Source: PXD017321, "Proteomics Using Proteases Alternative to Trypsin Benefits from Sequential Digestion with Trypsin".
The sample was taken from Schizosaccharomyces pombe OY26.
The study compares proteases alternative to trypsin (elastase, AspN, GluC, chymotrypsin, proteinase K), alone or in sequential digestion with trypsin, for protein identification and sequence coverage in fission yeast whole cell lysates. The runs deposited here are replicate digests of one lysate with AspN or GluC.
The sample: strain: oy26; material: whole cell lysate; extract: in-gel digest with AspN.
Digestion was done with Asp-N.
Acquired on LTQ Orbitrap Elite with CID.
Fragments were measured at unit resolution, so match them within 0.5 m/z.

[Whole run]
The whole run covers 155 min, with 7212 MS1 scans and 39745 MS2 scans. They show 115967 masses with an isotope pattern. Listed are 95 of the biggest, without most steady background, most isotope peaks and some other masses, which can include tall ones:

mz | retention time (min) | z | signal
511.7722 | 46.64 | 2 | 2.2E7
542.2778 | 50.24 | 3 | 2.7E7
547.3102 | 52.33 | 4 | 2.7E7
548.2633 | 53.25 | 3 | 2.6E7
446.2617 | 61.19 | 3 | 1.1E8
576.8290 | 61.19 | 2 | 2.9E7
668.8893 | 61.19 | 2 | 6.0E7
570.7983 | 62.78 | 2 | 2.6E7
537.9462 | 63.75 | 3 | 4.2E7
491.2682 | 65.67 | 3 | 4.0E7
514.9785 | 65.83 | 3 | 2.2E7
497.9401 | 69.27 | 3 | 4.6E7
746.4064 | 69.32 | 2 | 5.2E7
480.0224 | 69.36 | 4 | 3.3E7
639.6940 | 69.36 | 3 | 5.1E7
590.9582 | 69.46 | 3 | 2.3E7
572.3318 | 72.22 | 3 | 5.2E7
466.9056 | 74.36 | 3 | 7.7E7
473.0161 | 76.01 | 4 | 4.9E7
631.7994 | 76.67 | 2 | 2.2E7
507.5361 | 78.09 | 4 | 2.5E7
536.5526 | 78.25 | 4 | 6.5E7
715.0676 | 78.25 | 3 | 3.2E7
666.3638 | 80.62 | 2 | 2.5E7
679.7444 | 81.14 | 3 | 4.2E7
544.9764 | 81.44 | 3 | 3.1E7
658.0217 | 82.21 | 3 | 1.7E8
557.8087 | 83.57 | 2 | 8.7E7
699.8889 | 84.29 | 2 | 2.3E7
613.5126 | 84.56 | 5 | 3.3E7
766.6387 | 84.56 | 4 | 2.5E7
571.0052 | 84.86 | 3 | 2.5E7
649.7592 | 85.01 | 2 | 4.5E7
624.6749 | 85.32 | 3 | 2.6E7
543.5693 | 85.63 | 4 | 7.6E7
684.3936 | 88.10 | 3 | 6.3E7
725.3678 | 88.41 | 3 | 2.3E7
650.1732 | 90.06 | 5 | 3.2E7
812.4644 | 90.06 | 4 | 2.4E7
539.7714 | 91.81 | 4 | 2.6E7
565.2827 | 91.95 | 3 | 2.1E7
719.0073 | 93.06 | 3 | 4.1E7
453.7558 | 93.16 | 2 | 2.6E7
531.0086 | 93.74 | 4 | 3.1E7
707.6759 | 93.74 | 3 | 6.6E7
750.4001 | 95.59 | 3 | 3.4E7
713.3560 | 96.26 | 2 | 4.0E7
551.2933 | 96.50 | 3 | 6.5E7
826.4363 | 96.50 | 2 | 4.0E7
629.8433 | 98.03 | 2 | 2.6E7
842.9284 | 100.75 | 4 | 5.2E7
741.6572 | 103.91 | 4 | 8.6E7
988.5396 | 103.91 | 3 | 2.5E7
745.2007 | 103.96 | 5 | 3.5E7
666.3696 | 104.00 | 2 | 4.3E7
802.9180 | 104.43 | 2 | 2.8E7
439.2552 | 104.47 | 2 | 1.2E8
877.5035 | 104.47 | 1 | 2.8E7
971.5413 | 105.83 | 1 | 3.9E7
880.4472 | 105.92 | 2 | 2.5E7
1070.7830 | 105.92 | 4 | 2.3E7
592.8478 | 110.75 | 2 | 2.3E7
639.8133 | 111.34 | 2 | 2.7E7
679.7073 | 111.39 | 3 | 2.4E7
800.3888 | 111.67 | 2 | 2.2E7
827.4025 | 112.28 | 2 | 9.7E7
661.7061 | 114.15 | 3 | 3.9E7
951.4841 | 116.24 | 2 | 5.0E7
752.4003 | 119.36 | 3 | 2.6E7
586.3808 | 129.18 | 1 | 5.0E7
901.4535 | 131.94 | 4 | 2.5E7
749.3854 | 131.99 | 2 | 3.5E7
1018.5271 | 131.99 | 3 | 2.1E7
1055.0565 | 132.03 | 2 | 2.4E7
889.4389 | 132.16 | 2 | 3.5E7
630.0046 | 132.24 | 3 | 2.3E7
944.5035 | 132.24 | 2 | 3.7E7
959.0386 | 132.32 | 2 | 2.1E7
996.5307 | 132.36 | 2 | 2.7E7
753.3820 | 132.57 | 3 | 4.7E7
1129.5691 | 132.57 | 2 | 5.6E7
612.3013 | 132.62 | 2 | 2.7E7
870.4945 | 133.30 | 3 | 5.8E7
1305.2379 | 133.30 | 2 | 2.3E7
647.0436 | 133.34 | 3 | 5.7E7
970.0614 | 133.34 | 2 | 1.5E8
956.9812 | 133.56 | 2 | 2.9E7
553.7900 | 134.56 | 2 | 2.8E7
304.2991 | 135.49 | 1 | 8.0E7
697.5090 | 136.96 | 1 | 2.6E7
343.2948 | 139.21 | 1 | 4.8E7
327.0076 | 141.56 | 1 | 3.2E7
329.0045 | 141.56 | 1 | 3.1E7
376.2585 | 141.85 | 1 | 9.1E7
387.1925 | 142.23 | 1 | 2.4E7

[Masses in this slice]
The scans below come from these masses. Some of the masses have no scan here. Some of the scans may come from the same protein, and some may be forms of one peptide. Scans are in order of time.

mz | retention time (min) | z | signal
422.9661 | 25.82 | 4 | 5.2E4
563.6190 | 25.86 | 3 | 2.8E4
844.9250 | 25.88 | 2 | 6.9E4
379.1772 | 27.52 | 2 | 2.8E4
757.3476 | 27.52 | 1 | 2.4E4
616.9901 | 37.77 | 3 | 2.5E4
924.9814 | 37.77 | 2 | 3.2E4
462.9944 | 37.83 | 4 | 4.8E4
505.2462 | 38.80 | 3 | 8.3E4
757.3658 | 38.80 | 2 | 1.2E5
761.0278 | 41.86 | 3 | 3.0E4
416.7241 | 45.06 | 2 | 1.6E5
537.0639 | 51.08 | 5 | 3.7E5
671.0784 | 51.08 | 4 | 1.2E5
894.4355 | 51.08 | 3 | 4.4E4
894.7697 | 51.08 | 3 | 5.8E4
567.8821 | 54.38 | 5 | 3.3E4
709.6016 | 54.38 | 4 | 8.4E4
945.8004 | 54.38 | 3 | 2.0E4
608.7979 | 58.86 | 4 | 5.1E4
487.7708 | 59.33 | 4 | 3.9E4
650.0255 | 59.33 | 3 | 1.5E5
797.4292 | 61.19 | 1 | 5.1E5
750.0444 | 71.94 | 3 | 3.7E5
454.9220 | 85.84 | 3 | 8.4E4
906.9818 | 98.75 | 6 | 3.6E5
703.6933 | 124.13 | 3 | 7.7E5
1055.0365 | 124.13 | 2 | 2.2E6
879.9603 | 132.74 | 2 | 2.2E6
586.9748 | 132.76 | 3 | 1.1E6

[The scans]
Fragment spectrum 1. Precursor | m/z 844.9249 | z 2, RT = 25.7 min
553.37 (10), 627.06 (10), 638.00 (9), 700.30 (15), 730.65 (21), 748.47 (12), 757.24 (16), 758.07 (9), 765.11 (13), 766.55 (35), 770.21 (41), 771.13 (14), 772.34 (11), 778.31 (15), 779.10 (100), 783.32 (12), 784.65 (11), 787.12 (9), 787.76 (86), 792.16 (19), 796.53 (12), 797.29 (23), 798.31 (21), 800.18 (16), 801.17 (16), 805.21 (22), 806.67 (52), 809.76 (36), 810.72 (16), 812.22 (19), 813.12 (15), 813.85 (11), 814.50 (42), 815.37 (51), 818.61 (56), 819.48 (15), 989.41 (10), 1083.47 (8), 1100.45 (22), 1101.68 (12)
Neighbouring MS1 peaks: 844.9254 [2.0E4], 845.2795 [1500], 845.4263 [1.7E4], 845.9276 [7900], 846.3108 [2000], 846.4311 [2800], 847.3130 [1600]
Candidate sequences:
- DNANRERSTSRKPSA, probability 90%
Source protein: Probable RNA-binding protein sce3 (sce3, O14369)
Peak assignments:
mz,ion
989.41,y9
638.00,y11^2+
730.65,y13^2+
787.76,y14^2+
700.30,b6
553.37,b5-H2O

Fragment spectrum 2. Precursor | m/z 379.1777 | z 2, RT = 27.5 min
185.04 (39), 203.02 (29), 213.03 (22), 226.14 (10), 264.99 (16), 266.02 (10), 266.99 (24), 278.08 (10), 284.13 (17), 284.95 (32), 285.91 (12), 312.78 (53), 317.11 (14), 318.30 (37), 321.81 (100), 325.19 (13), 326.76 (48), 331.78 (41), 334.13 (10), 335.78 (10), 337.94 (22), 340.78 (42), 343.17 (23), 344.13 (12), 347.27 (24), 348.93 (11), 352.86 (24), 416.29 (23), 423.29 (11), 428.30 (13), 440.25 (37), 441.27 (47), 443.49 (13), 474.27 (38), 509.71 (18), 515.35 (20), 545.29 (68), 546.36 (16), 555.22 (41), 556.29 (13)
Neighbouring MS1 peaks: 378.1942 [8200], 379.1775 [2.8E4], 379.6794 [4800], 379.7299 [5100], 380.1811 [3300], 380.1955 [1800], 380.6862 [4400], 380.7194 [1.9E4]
Candidate sequences:
- DPARDPS, probability 99%
Source protein: Probable RNA-binding protein sce3 (sce3, O14369)
Peak assignments:
mz,ion
203.02,y2
474.27,y4
545.29,y5
321.81,y6^2+
213.03,b2
284.13,b3
440.25,b4
555.22,b5
185.04,a2
546.36,y5 M+1
556.29,b5 M+1

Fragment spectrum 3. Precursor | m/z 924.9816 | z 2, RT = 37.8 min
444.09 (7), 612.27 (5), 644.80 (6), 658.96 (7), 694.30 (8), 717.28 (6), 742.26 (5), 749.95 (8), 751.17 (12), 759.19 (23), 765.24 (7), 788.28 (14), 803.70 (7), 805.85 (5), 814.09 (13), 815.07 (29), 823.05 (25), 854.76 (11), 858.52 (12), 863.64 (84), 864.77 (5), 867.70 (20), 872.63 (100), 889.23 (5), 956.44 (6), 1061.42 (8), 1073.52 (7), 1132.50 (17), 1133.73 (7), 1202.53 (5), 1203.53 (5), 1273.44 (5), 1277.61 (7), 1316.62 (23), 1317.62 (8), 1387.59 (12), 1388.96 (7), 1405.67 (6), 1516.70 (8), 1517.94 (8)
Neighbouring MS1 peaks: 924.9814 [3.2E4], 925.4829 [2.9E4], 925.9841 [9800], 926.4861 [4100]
Candidate sequences:
- DKAEKTDKTDAIAEKVS, probability 99%
Source protein: Probable RNA-binding protein sce3 (sce3, O14369)
Peak assignments:
mz,ion
717.28,y7
1061.42,y10
1277.61,y12
1405.67,y13
867.70,y16^2+
444.09,b4
788.28,b7
1132.50,b10
1203.53,b11
1316.62,b12
658.96,b12^2+
1387.59,b13
1516.70,b14
823.05,b15^2+
872.63,b16^2+
858.52,y16-H2O^2+
814.09,b15-H2O^2+
863.64,b16-H2O^2+
1317.62,b12 M+1

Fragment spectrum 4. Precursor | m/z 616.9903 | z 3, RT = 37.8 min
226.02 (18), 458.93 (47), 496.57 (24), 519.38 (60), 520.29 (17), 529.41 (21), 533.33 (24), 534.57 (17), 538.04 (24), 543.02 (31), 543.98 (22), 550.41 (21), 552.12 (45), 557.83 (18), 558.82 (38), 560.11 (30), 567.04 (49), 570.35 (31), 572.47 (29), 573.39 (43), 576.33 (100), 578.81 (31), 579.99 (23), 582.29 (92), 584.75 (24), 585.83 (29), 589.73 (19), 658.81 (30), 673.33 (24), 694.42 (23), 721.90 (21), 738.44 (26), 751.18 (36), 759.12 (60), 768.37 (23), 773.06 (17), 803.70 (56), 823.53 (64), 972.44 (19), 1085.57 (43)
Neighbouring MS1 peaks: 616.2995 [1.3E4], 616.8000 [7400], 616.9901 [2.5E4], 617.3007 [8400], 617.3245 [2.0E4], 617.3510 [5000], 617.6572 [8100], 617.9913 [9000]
Candidate sequences:
- DKAEKTDKTDAIAEKVS, probability 99%
Source protein: Probable RNA-binding protein sce3 (sce3, O14369)
Peak assignments:
mz,ion
533.33,y5
768.37,y14^2+
803.70,y15^2+
578.81,y16^3+
572.47,b5
673.33,b6
458.93,b8^2+
567.04,b10^2+
658.81,b12^2+
759.12,b14^2+
582.29,b16^3+
226.02,b2-H2O
557.83,b10-H2O^2+
694.42,b13^2+ or y13-H2O^2+

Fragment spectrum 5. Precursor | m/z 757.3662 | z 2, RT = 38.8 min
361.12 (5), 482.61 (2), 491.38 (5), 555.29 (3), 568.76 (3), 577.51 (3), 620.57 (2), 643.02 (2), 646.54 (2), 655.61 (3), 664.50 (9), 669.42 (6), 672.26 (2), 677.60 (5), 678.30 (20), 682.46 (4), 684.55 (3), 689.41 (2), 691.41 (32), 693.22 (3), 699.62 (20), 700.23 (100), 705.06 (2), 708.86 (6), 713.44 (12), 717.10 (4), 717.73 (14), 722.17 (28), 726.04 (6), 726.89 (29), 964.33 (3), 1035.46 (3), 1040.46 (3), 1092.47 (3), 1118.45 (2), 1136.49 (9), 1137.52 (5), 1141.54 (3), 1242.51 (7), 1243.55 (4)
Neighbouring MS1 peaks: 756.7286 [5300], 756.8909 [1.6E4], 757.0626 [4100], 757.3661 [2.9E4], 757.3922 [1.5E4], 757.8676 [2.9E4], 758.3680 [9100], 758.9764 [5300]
Candidate sequences:
- DRTTSTYRATPSSA, probability 99%
Source protein: Probable RNA-binding protein sce3 (sce3, O14369)
Peak assignments:
mz,ion
361.12,y4
689.41,y7
1040.46,y10
1141.54,y11
1242.51,y12
700.23,y13^2+
672.26,y7-NH3
964.33,b8-NH3
1035.46,b9-NH3
1136.49,b10-NH3
1137.52,b10-NH3 M+1
1243.55,y12 M+1

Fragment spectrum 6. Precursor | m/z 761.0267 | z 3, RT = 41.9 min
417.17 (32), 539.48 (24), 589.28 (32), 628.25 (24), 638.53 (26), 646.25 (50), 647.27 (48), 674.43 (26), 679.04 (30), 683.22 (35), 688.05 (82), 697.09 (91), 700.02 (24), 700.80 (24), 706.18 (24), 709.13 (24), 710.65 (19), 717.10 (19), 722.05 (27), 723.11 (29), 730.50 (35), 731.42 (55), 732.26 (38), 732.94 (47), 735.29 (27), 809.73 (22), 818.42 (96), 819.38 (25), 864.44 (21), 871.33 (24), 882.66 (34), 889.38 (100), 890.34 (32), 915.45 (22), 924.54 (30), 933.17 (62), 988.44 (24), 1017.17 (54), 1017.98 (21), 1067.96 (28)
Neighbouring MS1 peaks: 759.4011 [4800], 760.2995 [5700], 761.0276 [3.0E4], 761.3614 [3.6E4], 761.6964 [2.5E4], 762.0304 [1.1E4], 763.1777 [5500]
Candidate sequences:
- DGEKKSSETDSEVAATKTPATE, probability 99%
Source protein: Probable RNA-binding protein sce3 (sce3, O14369)
Peak assignments:
mz,ion
417.17,y4
646.25,y6
889.38,y9
988.44,y10
710.65,y14^2+
697.09,b13^2+
882.66,b17^2+
933.17,b18^2+
1017.17,b20^2+
1067.96,b21^2+
871.33,y9-H2O
628.25,b6-NH3 or y6-H2O
818.42,y8 or b16^2+
890.34,y9 M+1

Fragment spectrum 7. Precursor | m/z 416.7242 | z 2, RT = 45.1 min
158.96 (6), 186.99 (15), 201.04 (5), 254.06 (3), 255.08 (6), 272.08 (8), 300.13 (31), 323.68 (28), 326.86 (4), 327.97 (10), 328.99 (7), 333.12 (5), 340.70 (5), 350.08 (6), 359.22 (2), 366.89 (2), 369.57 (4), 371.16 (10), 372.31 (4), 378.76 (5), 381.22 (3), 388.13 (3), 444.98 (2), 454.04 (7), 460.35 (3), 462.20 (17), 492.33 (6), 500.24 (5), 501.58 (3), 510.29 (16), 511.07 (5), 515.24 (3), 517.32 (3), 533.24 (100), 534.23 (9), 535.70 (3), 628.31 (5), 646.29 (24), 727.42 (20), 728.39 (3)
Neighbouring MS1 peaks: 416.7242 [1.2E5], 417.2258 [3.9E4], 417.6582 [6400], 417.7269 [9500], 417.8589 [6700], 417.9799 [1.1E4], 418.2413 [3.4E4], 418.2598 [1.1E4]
Compared with scan 3, the neutral mass is about 1016.51 Da lighter. Moved by the same mass, divided by the ion's charge: scan 3's b11 to 186.99 (b2 here), b12 to 300.13 (b3 here), b13 to 371.16 (b4 here), b14 to 500.24 (b5 here), y16^2+ to 359.22 (y7^2+ here).
Candidate sequences:
- DAIAEKVS, probability 95%
Source protein: Probable RNA-binding protein sce3 (sce3, O14369)
Peak assignments:
mz,ion
333.12,y3
462.20,y4
533.24,y5
646.29,y6
323.68,y6^2+
359.22,y7^2+
186.99,b2
300.13,b3
371.16,b4
500.24,b5
727.42,b7
515.24,y5-H2O
158.96,a2
272.08,a3
534.23,y5 M+1
728.39,b7 M+1

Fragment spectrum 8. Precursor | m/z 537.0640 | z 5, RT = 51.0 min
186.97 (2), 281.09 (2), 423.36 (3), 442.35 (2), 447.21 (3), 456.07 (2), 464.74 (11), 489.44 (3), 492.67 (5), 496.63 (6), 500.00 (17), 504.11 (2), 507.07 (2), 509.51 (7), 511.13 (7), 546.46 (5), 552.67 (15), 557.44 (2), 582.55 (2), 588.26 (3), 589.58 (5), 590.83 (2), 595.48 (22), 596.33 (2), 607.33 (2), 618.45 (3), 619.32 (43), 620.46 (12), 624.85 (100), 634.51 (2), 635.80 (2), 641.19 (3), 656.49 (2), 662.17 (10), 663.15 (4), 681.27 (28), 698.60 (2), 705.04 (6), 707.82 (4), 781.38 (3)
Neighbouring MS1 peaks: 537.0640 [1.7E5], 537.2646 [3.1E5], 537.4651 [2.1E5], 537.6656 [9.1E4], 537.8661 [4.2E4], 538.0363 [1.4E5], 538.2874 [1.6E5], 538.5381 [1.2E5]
Candidate sequences:
- DAPATNAGEAEEEEGWTKIGKGRKH, probability 90%
Source protein: Probable RNA-binding protein sce3 (sce3, O14369)
Peak assignments:
mz,ion
552.67,y14^3+
595.48,y15^3+
619.32,y16^3+
662.17,y17^3+
186.97,b2
641.19,b7
707.82,b14^2+
681.27,b8-NH3 or y18^3+

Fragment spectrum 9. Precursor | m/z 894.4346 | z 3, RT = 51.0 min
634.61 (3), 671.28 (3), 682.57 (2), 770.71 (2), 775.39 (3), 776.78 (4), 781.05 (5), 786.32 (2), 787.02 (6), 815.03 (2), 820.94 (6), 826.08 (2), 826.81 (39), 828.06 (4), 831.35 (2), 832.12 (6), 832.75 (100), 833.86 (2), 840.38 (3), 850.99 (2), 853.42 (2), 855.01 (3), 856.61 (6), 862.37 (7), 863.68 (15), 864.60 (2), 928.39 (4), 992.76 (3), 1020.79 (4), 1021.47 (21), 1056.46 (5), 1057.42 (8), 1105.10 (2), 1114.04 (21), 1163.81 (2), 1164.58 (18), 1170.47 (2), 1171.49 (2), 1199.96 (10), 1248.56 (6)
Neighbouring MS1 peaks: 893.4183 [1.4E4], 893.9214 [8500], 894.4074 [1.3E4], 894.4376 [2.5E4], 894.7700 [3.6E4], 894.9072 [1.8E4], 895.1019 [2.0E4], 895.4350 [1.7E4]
Candidate sequences:
- DAPATNAGEAEEEEGWTKIGKGRKH, probability 90%
Source protein: Probable RNA-binding protein sce3 (sce3, O14369)
Peak assignments:
mz,ion
682.57,y6
828.06,y14^2+
992.76,y17^2+
1021.47,y18^2+
1056.46,y19^2+
1114.04,y20^2+
832.75,y23^3+
826.81,y23-H2O^3+ or y23-NH3^3+
1199.96,y22^2+ or b23^2+

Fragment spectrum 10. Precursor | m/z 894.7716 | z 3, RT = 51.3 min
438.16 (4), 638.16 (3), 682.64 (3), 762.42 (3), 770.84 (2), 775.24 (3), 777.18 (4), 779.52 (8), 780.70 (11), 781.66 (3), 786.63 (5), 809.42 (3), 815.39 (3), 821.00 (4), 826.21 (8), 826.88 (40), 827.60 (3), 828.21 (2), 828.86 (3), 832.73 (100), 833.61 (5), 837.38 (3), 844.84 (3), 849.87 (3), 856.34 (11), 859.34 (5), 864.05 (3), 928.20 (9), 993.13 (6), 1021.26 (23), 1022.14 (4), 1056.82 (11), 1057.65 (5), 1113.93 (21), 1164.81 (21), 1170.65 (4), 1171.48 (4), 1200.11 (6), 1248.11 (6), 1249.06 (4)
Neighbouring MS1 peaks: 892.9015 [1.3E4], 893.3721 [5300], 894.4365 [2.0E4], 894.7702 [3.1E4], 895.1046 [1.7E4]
Candidate sequences:
- DAPATNAGEAEEEEGWTKIGKGRKH via the M+1 peak, probability 90%
Source protein: Probable RNA-binding protein sce3 (sce3, O14369)
Peak assignments:
mz,ion
828.21,y14^2+
928.20,y16^2+
1021.26,y18^2+
1056.82,y19^2+
1113.93,y20^2+
1248.11,y23^2+
832.73,y23^3+
856.34,y24^3+
438.16,b5-H2O
809.42,b9-H2O

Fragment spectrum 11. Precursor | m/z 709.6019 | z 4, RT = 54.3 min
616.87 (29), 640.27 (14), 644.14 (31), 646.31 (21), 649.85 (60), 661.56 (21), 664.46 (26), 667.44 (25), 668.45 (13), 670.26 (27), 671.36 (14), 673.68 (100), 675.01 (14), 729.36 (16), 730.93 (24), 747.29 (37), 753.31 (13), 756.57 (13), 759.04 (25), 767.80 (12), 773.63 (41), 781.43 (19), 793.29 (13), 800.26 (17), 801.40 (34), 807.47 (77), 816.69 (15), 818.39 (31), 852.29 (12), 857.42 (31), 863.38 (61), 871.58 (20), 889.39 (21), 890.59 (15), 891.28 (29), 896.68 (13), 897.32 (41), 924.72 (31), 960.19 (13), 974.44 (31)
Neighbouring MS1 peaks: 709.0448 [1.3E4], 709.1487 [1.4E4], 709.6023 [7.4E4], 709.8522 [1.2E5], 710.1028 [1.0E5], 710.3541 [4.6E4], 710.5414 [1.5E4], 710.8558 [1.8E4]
Against scan 6, this peptide measures about 554.32 Da heavier. Recurring here: scan 6's y6 and y9. Shifted by that mass, divided by the ion's charge: that scan's b13^2+ to 974.44 (b18^2+ here).
Candidate sequences:
- DIRLGDGEKKSSETDSEVAATKTPATE, probability 99%
Source protein: Probable RNA-binding protein sce3 (sce3, O14369)
Peak assignments:
mz,ion
646.31,y6
747.29,y7
818.39,y8
889.39,y9
670.26,b6
759.04,b14^2+
924.72,b17^2+
974.44,b18^2+
649.85,b18^3+
773.63,b22^3+
863.38,b25^3+
729.36,y7-H2O
671.36,b6 M+1

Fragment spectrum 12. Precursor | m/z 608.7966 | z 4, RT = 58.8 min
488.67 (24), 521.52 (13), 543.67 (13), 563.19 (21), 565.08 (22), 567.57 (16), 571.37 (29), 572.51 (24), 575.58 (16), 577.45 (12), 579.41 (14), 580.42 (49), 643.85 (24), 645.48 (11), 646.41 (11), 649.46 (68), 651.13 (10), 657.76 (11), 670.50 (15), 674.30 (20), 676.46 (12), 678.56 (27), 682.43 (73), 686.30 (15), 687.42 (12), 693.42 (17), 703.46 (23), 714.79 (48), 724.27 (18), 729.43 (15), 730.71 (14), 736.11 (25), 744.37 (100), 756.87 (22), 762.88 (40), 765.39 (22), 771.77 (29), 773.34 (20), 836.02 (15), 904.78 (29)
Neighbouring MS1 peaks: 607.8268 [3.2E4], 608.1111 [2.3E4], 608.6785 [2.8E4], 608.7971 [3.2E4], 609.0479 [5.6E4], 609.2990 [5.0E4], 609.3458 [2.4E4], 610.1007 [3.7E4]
Candidate sequences:
- DSWVHHEANVRAEQQERLVE, probability 98%
Source protein: ATP synthase subunit 4, mitochondrial (atp4, O94373)
Peak assignments:
mz,ion
645.48,y5
773.34,y6
736.11,y12^2+
836.02,y14^2+
904.78,y15^2+
649.46,y16^3+
682.43,y17^3+
744.37,y18^3+ or b6-H2O

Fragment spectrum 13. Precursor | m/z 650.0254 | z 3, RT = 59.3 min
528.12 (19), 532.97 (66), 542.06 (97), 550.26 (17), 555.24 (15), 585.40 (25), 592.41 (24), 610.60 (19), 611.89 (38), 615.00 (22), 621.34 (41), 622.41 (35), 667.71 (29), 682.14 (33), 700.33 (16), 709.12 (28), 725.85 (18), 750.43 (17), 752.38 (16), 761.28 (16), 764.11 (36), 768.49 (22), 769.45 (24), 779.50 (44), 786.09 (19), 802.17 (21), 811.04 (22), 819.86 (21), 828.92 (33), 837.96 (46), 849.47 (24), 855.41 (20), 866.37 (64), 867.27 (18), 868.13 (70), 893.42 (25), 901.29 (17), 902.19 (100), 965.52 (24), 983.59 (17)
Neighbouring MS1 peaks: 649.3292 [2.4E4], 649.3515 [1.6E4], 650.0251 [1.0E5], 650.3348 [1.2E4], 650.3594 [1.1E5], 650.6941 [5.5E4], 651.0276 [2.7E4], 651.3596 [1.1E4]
Candidate sequences:
- DVLARVNSKVSTQKFQQ, probability 99%
Source protein: ATP synthase subunit 4, mitochondrial (atp4, O94373)
Peak assignments:
mz,ion
550.26,y4
779.50,y6
866.37,y7
965.52,y8
811.04,y14^2+
611.89,y16^3+
555.24,b5
768.49,b7
855.41,b8
983.59,b9
542.06,b10^2+
585.40,b11^2+
764.11,b14^2+
837.96,b15^2+
849.47,y7-NH3
750.43,b7-H2O
867.27,y7 M+1

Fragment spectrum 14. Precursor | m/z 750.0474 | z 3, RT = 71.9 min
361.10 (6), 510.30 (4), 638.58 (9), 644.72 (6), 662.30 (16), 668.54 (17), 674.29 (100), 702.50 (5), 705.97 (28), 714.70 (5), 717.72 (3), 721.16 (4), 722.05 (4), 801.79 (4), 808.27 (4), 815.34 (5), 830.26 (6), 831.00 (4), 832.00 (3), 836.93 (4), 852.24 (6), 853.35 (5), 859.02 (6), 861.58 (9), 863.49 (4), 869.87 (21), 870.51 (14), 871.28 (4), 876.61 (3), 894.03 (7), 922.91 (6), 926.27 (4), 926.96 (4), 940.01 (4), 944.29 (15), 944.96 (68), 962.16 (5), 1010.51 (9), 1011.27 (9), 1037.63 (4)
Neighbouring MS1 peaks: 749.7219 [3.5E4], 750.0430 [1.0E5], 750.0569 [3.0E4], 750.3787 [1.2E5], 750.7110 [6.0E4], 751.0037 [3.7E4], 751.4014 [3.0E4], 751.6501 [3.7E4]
Candidate sequences:
- DLPALPQDRTTSTYRATPSSA, probability 90%
Source protein: Probable RNA-binding protein sce3 (sce3, O14369)
Peak assignments:
mz,ion
361.10,y4
869.87,y16^2+
962.16,y18^2+
1010.51,y19^2+
674.29,y19^3+
510.30,b5
894.03,b16^2+
944.96,b17^2+
662.30,b18^3+
705.97,y20-H2O^3+

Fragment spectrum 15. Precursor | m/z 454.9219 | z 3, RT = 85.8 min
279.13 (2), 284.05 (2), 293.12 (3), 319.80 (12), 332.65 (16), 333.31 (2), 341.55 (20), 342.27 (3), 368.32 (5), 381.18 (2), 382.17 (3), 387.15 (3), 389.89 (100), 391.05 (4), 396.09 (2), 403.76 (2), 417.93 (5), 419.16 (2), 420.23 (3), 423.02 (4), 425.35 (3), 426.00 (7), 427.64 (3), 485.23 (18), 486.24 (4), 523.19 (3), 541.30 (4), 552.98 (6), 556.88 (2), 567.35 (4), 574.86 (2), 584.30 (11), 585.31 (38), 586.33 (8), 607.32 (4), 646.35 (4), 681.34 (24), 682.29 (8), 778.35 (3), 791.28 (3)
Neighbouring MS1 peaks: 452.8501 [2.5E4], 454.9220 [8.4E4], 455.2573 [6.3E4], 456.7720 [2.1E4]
Candidate sequences:
- DVRITPPVFRY, probability 99%
Source protein: Large ribosomal subunit protein mL58 (mrpl20, O94723)
Peak assignments:
mz,ion
485.23,y3
584.30,y4
681.34,y5
778.35,y6
389.89,y6^2+
574.86,y9^2+
585.31,b5
332.65,b6-H2O^2+ or y5-NH3^2+
341.55,b6^2+ or y5^2+
486.24,y3 M+1
586.33,b5 M+1

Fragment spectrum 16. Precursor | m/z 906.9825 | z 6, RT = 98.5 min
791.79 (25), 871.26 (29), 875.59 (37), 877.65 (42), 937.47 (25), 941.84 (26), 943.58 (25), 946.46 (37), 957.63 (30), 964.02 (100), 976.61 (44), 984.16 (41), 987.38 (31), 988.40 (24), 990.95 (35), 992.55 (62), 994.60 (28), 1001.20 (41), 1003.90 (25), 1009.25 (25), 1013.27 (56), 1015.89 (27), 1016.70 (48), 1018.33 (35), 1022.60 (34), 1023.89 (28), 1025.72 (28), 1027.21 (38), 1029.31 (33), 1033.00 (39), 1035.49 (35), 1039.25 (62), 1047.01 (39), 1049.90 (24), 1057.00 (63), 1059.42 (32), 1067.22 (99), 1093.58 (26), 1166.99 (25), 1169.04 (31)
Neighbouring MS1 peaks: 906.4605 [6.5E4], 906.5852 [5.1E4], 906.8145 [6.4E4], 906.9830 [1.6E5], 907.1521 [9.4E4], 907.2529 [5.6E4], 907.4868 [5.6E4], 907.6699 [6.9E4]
Candidate sequences: no reliable match

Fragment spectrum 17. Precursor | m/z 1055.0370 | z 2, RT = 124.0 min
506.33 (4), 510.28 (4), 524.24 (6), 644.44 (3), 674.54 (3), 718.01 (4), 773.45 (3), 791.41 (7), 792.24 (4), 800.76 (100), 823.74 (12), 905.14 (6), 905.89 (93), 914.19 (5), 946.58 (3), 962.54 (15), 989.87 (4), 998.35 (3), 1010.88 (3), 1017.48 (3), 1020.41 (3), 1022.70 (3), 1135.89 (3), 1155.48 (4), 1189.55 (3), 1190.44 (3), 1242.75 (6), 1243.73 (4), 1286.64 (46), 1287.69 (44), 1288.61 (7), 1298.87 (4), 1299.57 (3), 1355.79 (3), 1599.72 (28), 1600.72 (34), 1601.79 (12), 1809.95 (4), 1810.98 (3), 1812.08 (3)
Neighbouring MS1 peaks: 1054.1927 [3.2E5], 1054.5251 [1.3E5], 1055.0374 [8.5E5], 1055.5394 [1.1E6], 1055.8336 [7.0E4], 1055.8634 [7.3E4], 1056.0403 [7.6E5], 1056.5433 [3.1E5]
Candidate sequences:
- DAIPIPSEPPFTAHVGNLSF, probability 90%
Source protein: Probable RNA-binding protein sce3 (sce3, O14369)
Peak assignments:
mz,ion
773.45,y7
1189.55,y11
1286.64,y12
1599.72,y15
800.76,y15^2+
1809.95,y17
905.89,y17^2+
510.28,b5
1017.48,b10
791.41,y15-H2O^2+
1287.69,y12 M+1
1600.72,y15 M+1
1810.98,y17 M+1

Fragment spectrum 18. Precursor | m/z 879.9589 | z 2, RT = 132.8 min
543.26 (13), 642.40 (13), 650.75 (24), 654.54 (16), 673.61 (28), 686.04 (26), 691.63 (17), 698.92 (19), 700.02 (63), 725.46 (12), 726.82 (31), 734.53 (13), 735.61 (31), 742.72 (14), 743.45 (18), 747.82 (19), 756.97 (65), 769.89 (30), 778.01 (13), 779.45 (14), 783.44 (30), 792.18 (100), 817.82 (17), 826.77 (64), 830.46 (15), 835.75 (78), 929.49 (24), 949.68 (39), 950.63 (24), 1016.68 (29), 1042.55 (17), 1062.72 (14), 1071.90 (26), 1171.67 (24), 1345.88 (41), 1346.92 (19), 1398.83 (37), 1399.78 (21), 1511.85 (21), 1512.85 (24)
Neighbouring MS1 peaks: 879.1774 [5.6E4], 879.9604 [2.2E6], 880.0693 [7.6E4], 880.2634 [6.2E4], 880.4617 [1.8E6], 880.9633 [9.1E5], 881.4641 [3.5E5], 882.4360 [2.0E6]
Candidate sequences:
- DALNESLGEIEKVLASA, probability 99%
Source protein: ATP synthase subunit 4, mitochondrial (atp4, O94373)
Peak assignments:
mz,ion
830.46,y8
1016.68,y10
1345.88,y13
673.61,y13^2+
543.26,b5
743.45,b7
929.49,b9
1042.55,b10
1171.67,b11
1398.83,b13
700.02,b13^2+
1511.85,b14
792.18,b15^2+
835.75,b16^2+
778.01,y15-H2O^2+
725.46,b7-H2O
783.44,b8-NH3
1346.92,y13 M+1
1399.78,b13 M+1
1512.85,b14 M+1

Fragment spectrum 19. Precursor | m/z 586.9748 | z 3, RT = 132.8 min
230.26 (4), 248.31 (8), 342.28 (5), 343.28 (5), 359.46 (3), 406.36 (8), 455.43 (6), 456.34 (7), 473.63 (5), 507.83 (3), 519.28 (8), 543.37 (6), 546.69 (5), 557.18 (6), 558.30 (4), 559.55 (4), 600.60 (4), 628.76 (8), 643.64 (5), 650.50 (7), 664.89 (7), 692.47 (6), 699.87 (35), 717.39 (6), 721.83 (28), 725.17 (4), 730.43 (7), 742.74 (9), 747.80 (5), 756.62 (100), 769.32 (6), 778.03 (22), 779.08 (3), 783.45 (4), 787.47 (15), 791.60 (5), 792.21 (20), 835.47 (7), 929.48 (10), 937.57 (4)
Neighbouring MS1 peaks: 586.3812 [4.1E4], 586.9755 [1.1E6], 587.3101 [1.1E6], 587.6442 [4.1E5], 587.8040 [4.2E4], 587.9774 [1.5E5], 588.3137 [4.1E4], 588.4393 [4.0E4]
Same neutral mass as scan 18, at another charge and at about the same time. Shared peaks include scan 18's b5, b9, b13^2+, b15^2+ and b16^2+.
Candidate sequences:
- DALNESLGEIEKVLASA, probability 99%
Source protein: ATP synthase subunit 4, mitochondrial (atp4, O94373)
Peak assignments:
mz,ion
248.31,y3
717.39,y7
730.43,y14^2+
543.37,b5
929.48,b9
650.50,b12^2+
699.87,b13^2+
756.62,b14^2+
792.21,b15^2+
835.47,b16^2+
230.26,y3-H2O
778.03,y15-H2O^2+
721.83,y14-H2O^2+ or y14-NH3^2+

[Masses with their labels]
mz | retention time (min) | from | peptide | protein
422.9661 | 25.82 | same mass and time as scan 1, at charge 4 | DNANRERSTSRKPSA | sce3
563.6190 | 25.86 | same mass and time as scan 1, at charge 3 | DNANRERSTSRKPSA | sce3
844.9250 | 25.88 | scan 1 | DNANRERSTSRKPSA | sce3
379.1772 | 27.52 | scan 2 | DPARDPS | sce3
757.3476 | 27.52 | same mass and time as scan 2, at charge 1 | DPARDPS | sce3
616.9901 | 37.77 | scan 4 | DKAEKTDKTDAIAEKVS | sce3
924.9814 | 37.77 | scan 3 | DKAEKTDKTDAIAEKVS | sce3
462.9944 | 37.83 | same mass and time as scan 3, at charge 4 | DKAEKTDKTDAIAEKVS | sce3
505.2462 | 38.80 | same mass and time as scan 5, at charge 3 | DRTTSTYRATPSSA | sce3
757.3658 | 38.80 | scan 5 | DRTTSTYRATPSSA | sce3
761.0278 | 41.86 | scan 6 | DGEKKSSETDSEVAATKTPATE | sce3
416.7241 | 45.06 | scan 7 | DAIAEKVS | sce3
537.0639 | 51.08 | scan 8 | DAPATNAGEAEEEEGWTKIGKGRKH | sce3
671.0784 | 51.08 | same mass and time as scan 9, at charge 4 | DAPATNAGEAEEEEGWTKIGKGRKH | sce3
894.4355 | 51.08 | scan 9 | DAPATNAGEAEEEEGWTKIGKGRKH | sce3
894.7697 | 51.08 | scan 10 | DAPATNAGEAEEEEGWTKIGKGRKH via the M+1 peak | sce3
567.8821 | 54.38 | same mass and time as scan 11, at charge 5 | DIRLGDGEKKSSETDSEVAATKTPATE | sce3
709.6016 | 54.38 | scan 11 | DIRLGDGEKKSSETDSEVAATKTPATE | sce3
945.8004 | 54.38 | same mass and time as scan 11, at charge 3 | DIRLGDGEKKSSETDSEVAATKTPATE | sce3
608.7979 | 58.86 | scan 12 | DSWVHHEANVRAEQQERLVE | atp4
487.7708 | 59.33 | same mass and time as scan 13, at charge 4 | DVLARVNSKVSTQKFQQ | atp4
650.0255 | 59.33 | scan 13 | DVLARVNSKVSTQKFQQ | atp4
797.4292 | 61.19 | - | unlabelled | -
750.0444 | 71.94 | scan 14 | DLPALPQDRTTSTYRATPSSA | sce3
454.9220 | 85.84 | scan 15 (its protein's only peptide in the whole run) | DVRITPPVFRY | mrpl20 (rests on one peptide)
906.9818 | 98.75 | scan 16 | unlabelled | -
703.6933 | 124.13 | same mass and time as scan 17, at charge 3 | DAIPIPSEPPFTAHVGNLSF | sce3
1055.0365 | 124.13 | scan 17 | DAIPIPSEPPFTAHVGNLSF | sce3
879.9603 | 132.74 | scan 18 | DALNESLGEIEKVLASA | atp4
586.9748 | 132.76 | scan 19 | DALNESLGEIEKVLASA | atp4

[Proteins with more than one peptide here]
- Scans 1, 2, 3, 4, 5, 6, 7, 8, 9, 10, 11, 14 and 17: 10 peptides of Probable RNA-binding protein sce3 (sce3, O14369). These scans cover residues 31-51, 84-103, 211-217 and 305-388 of its 388 residues.
- Scans 12, 13, 18 and 19: 3 peptides of ATP synthase subunit 4, mitochondrial (atp4, O94373). These scans cover residues 191-244 of its 244 residues.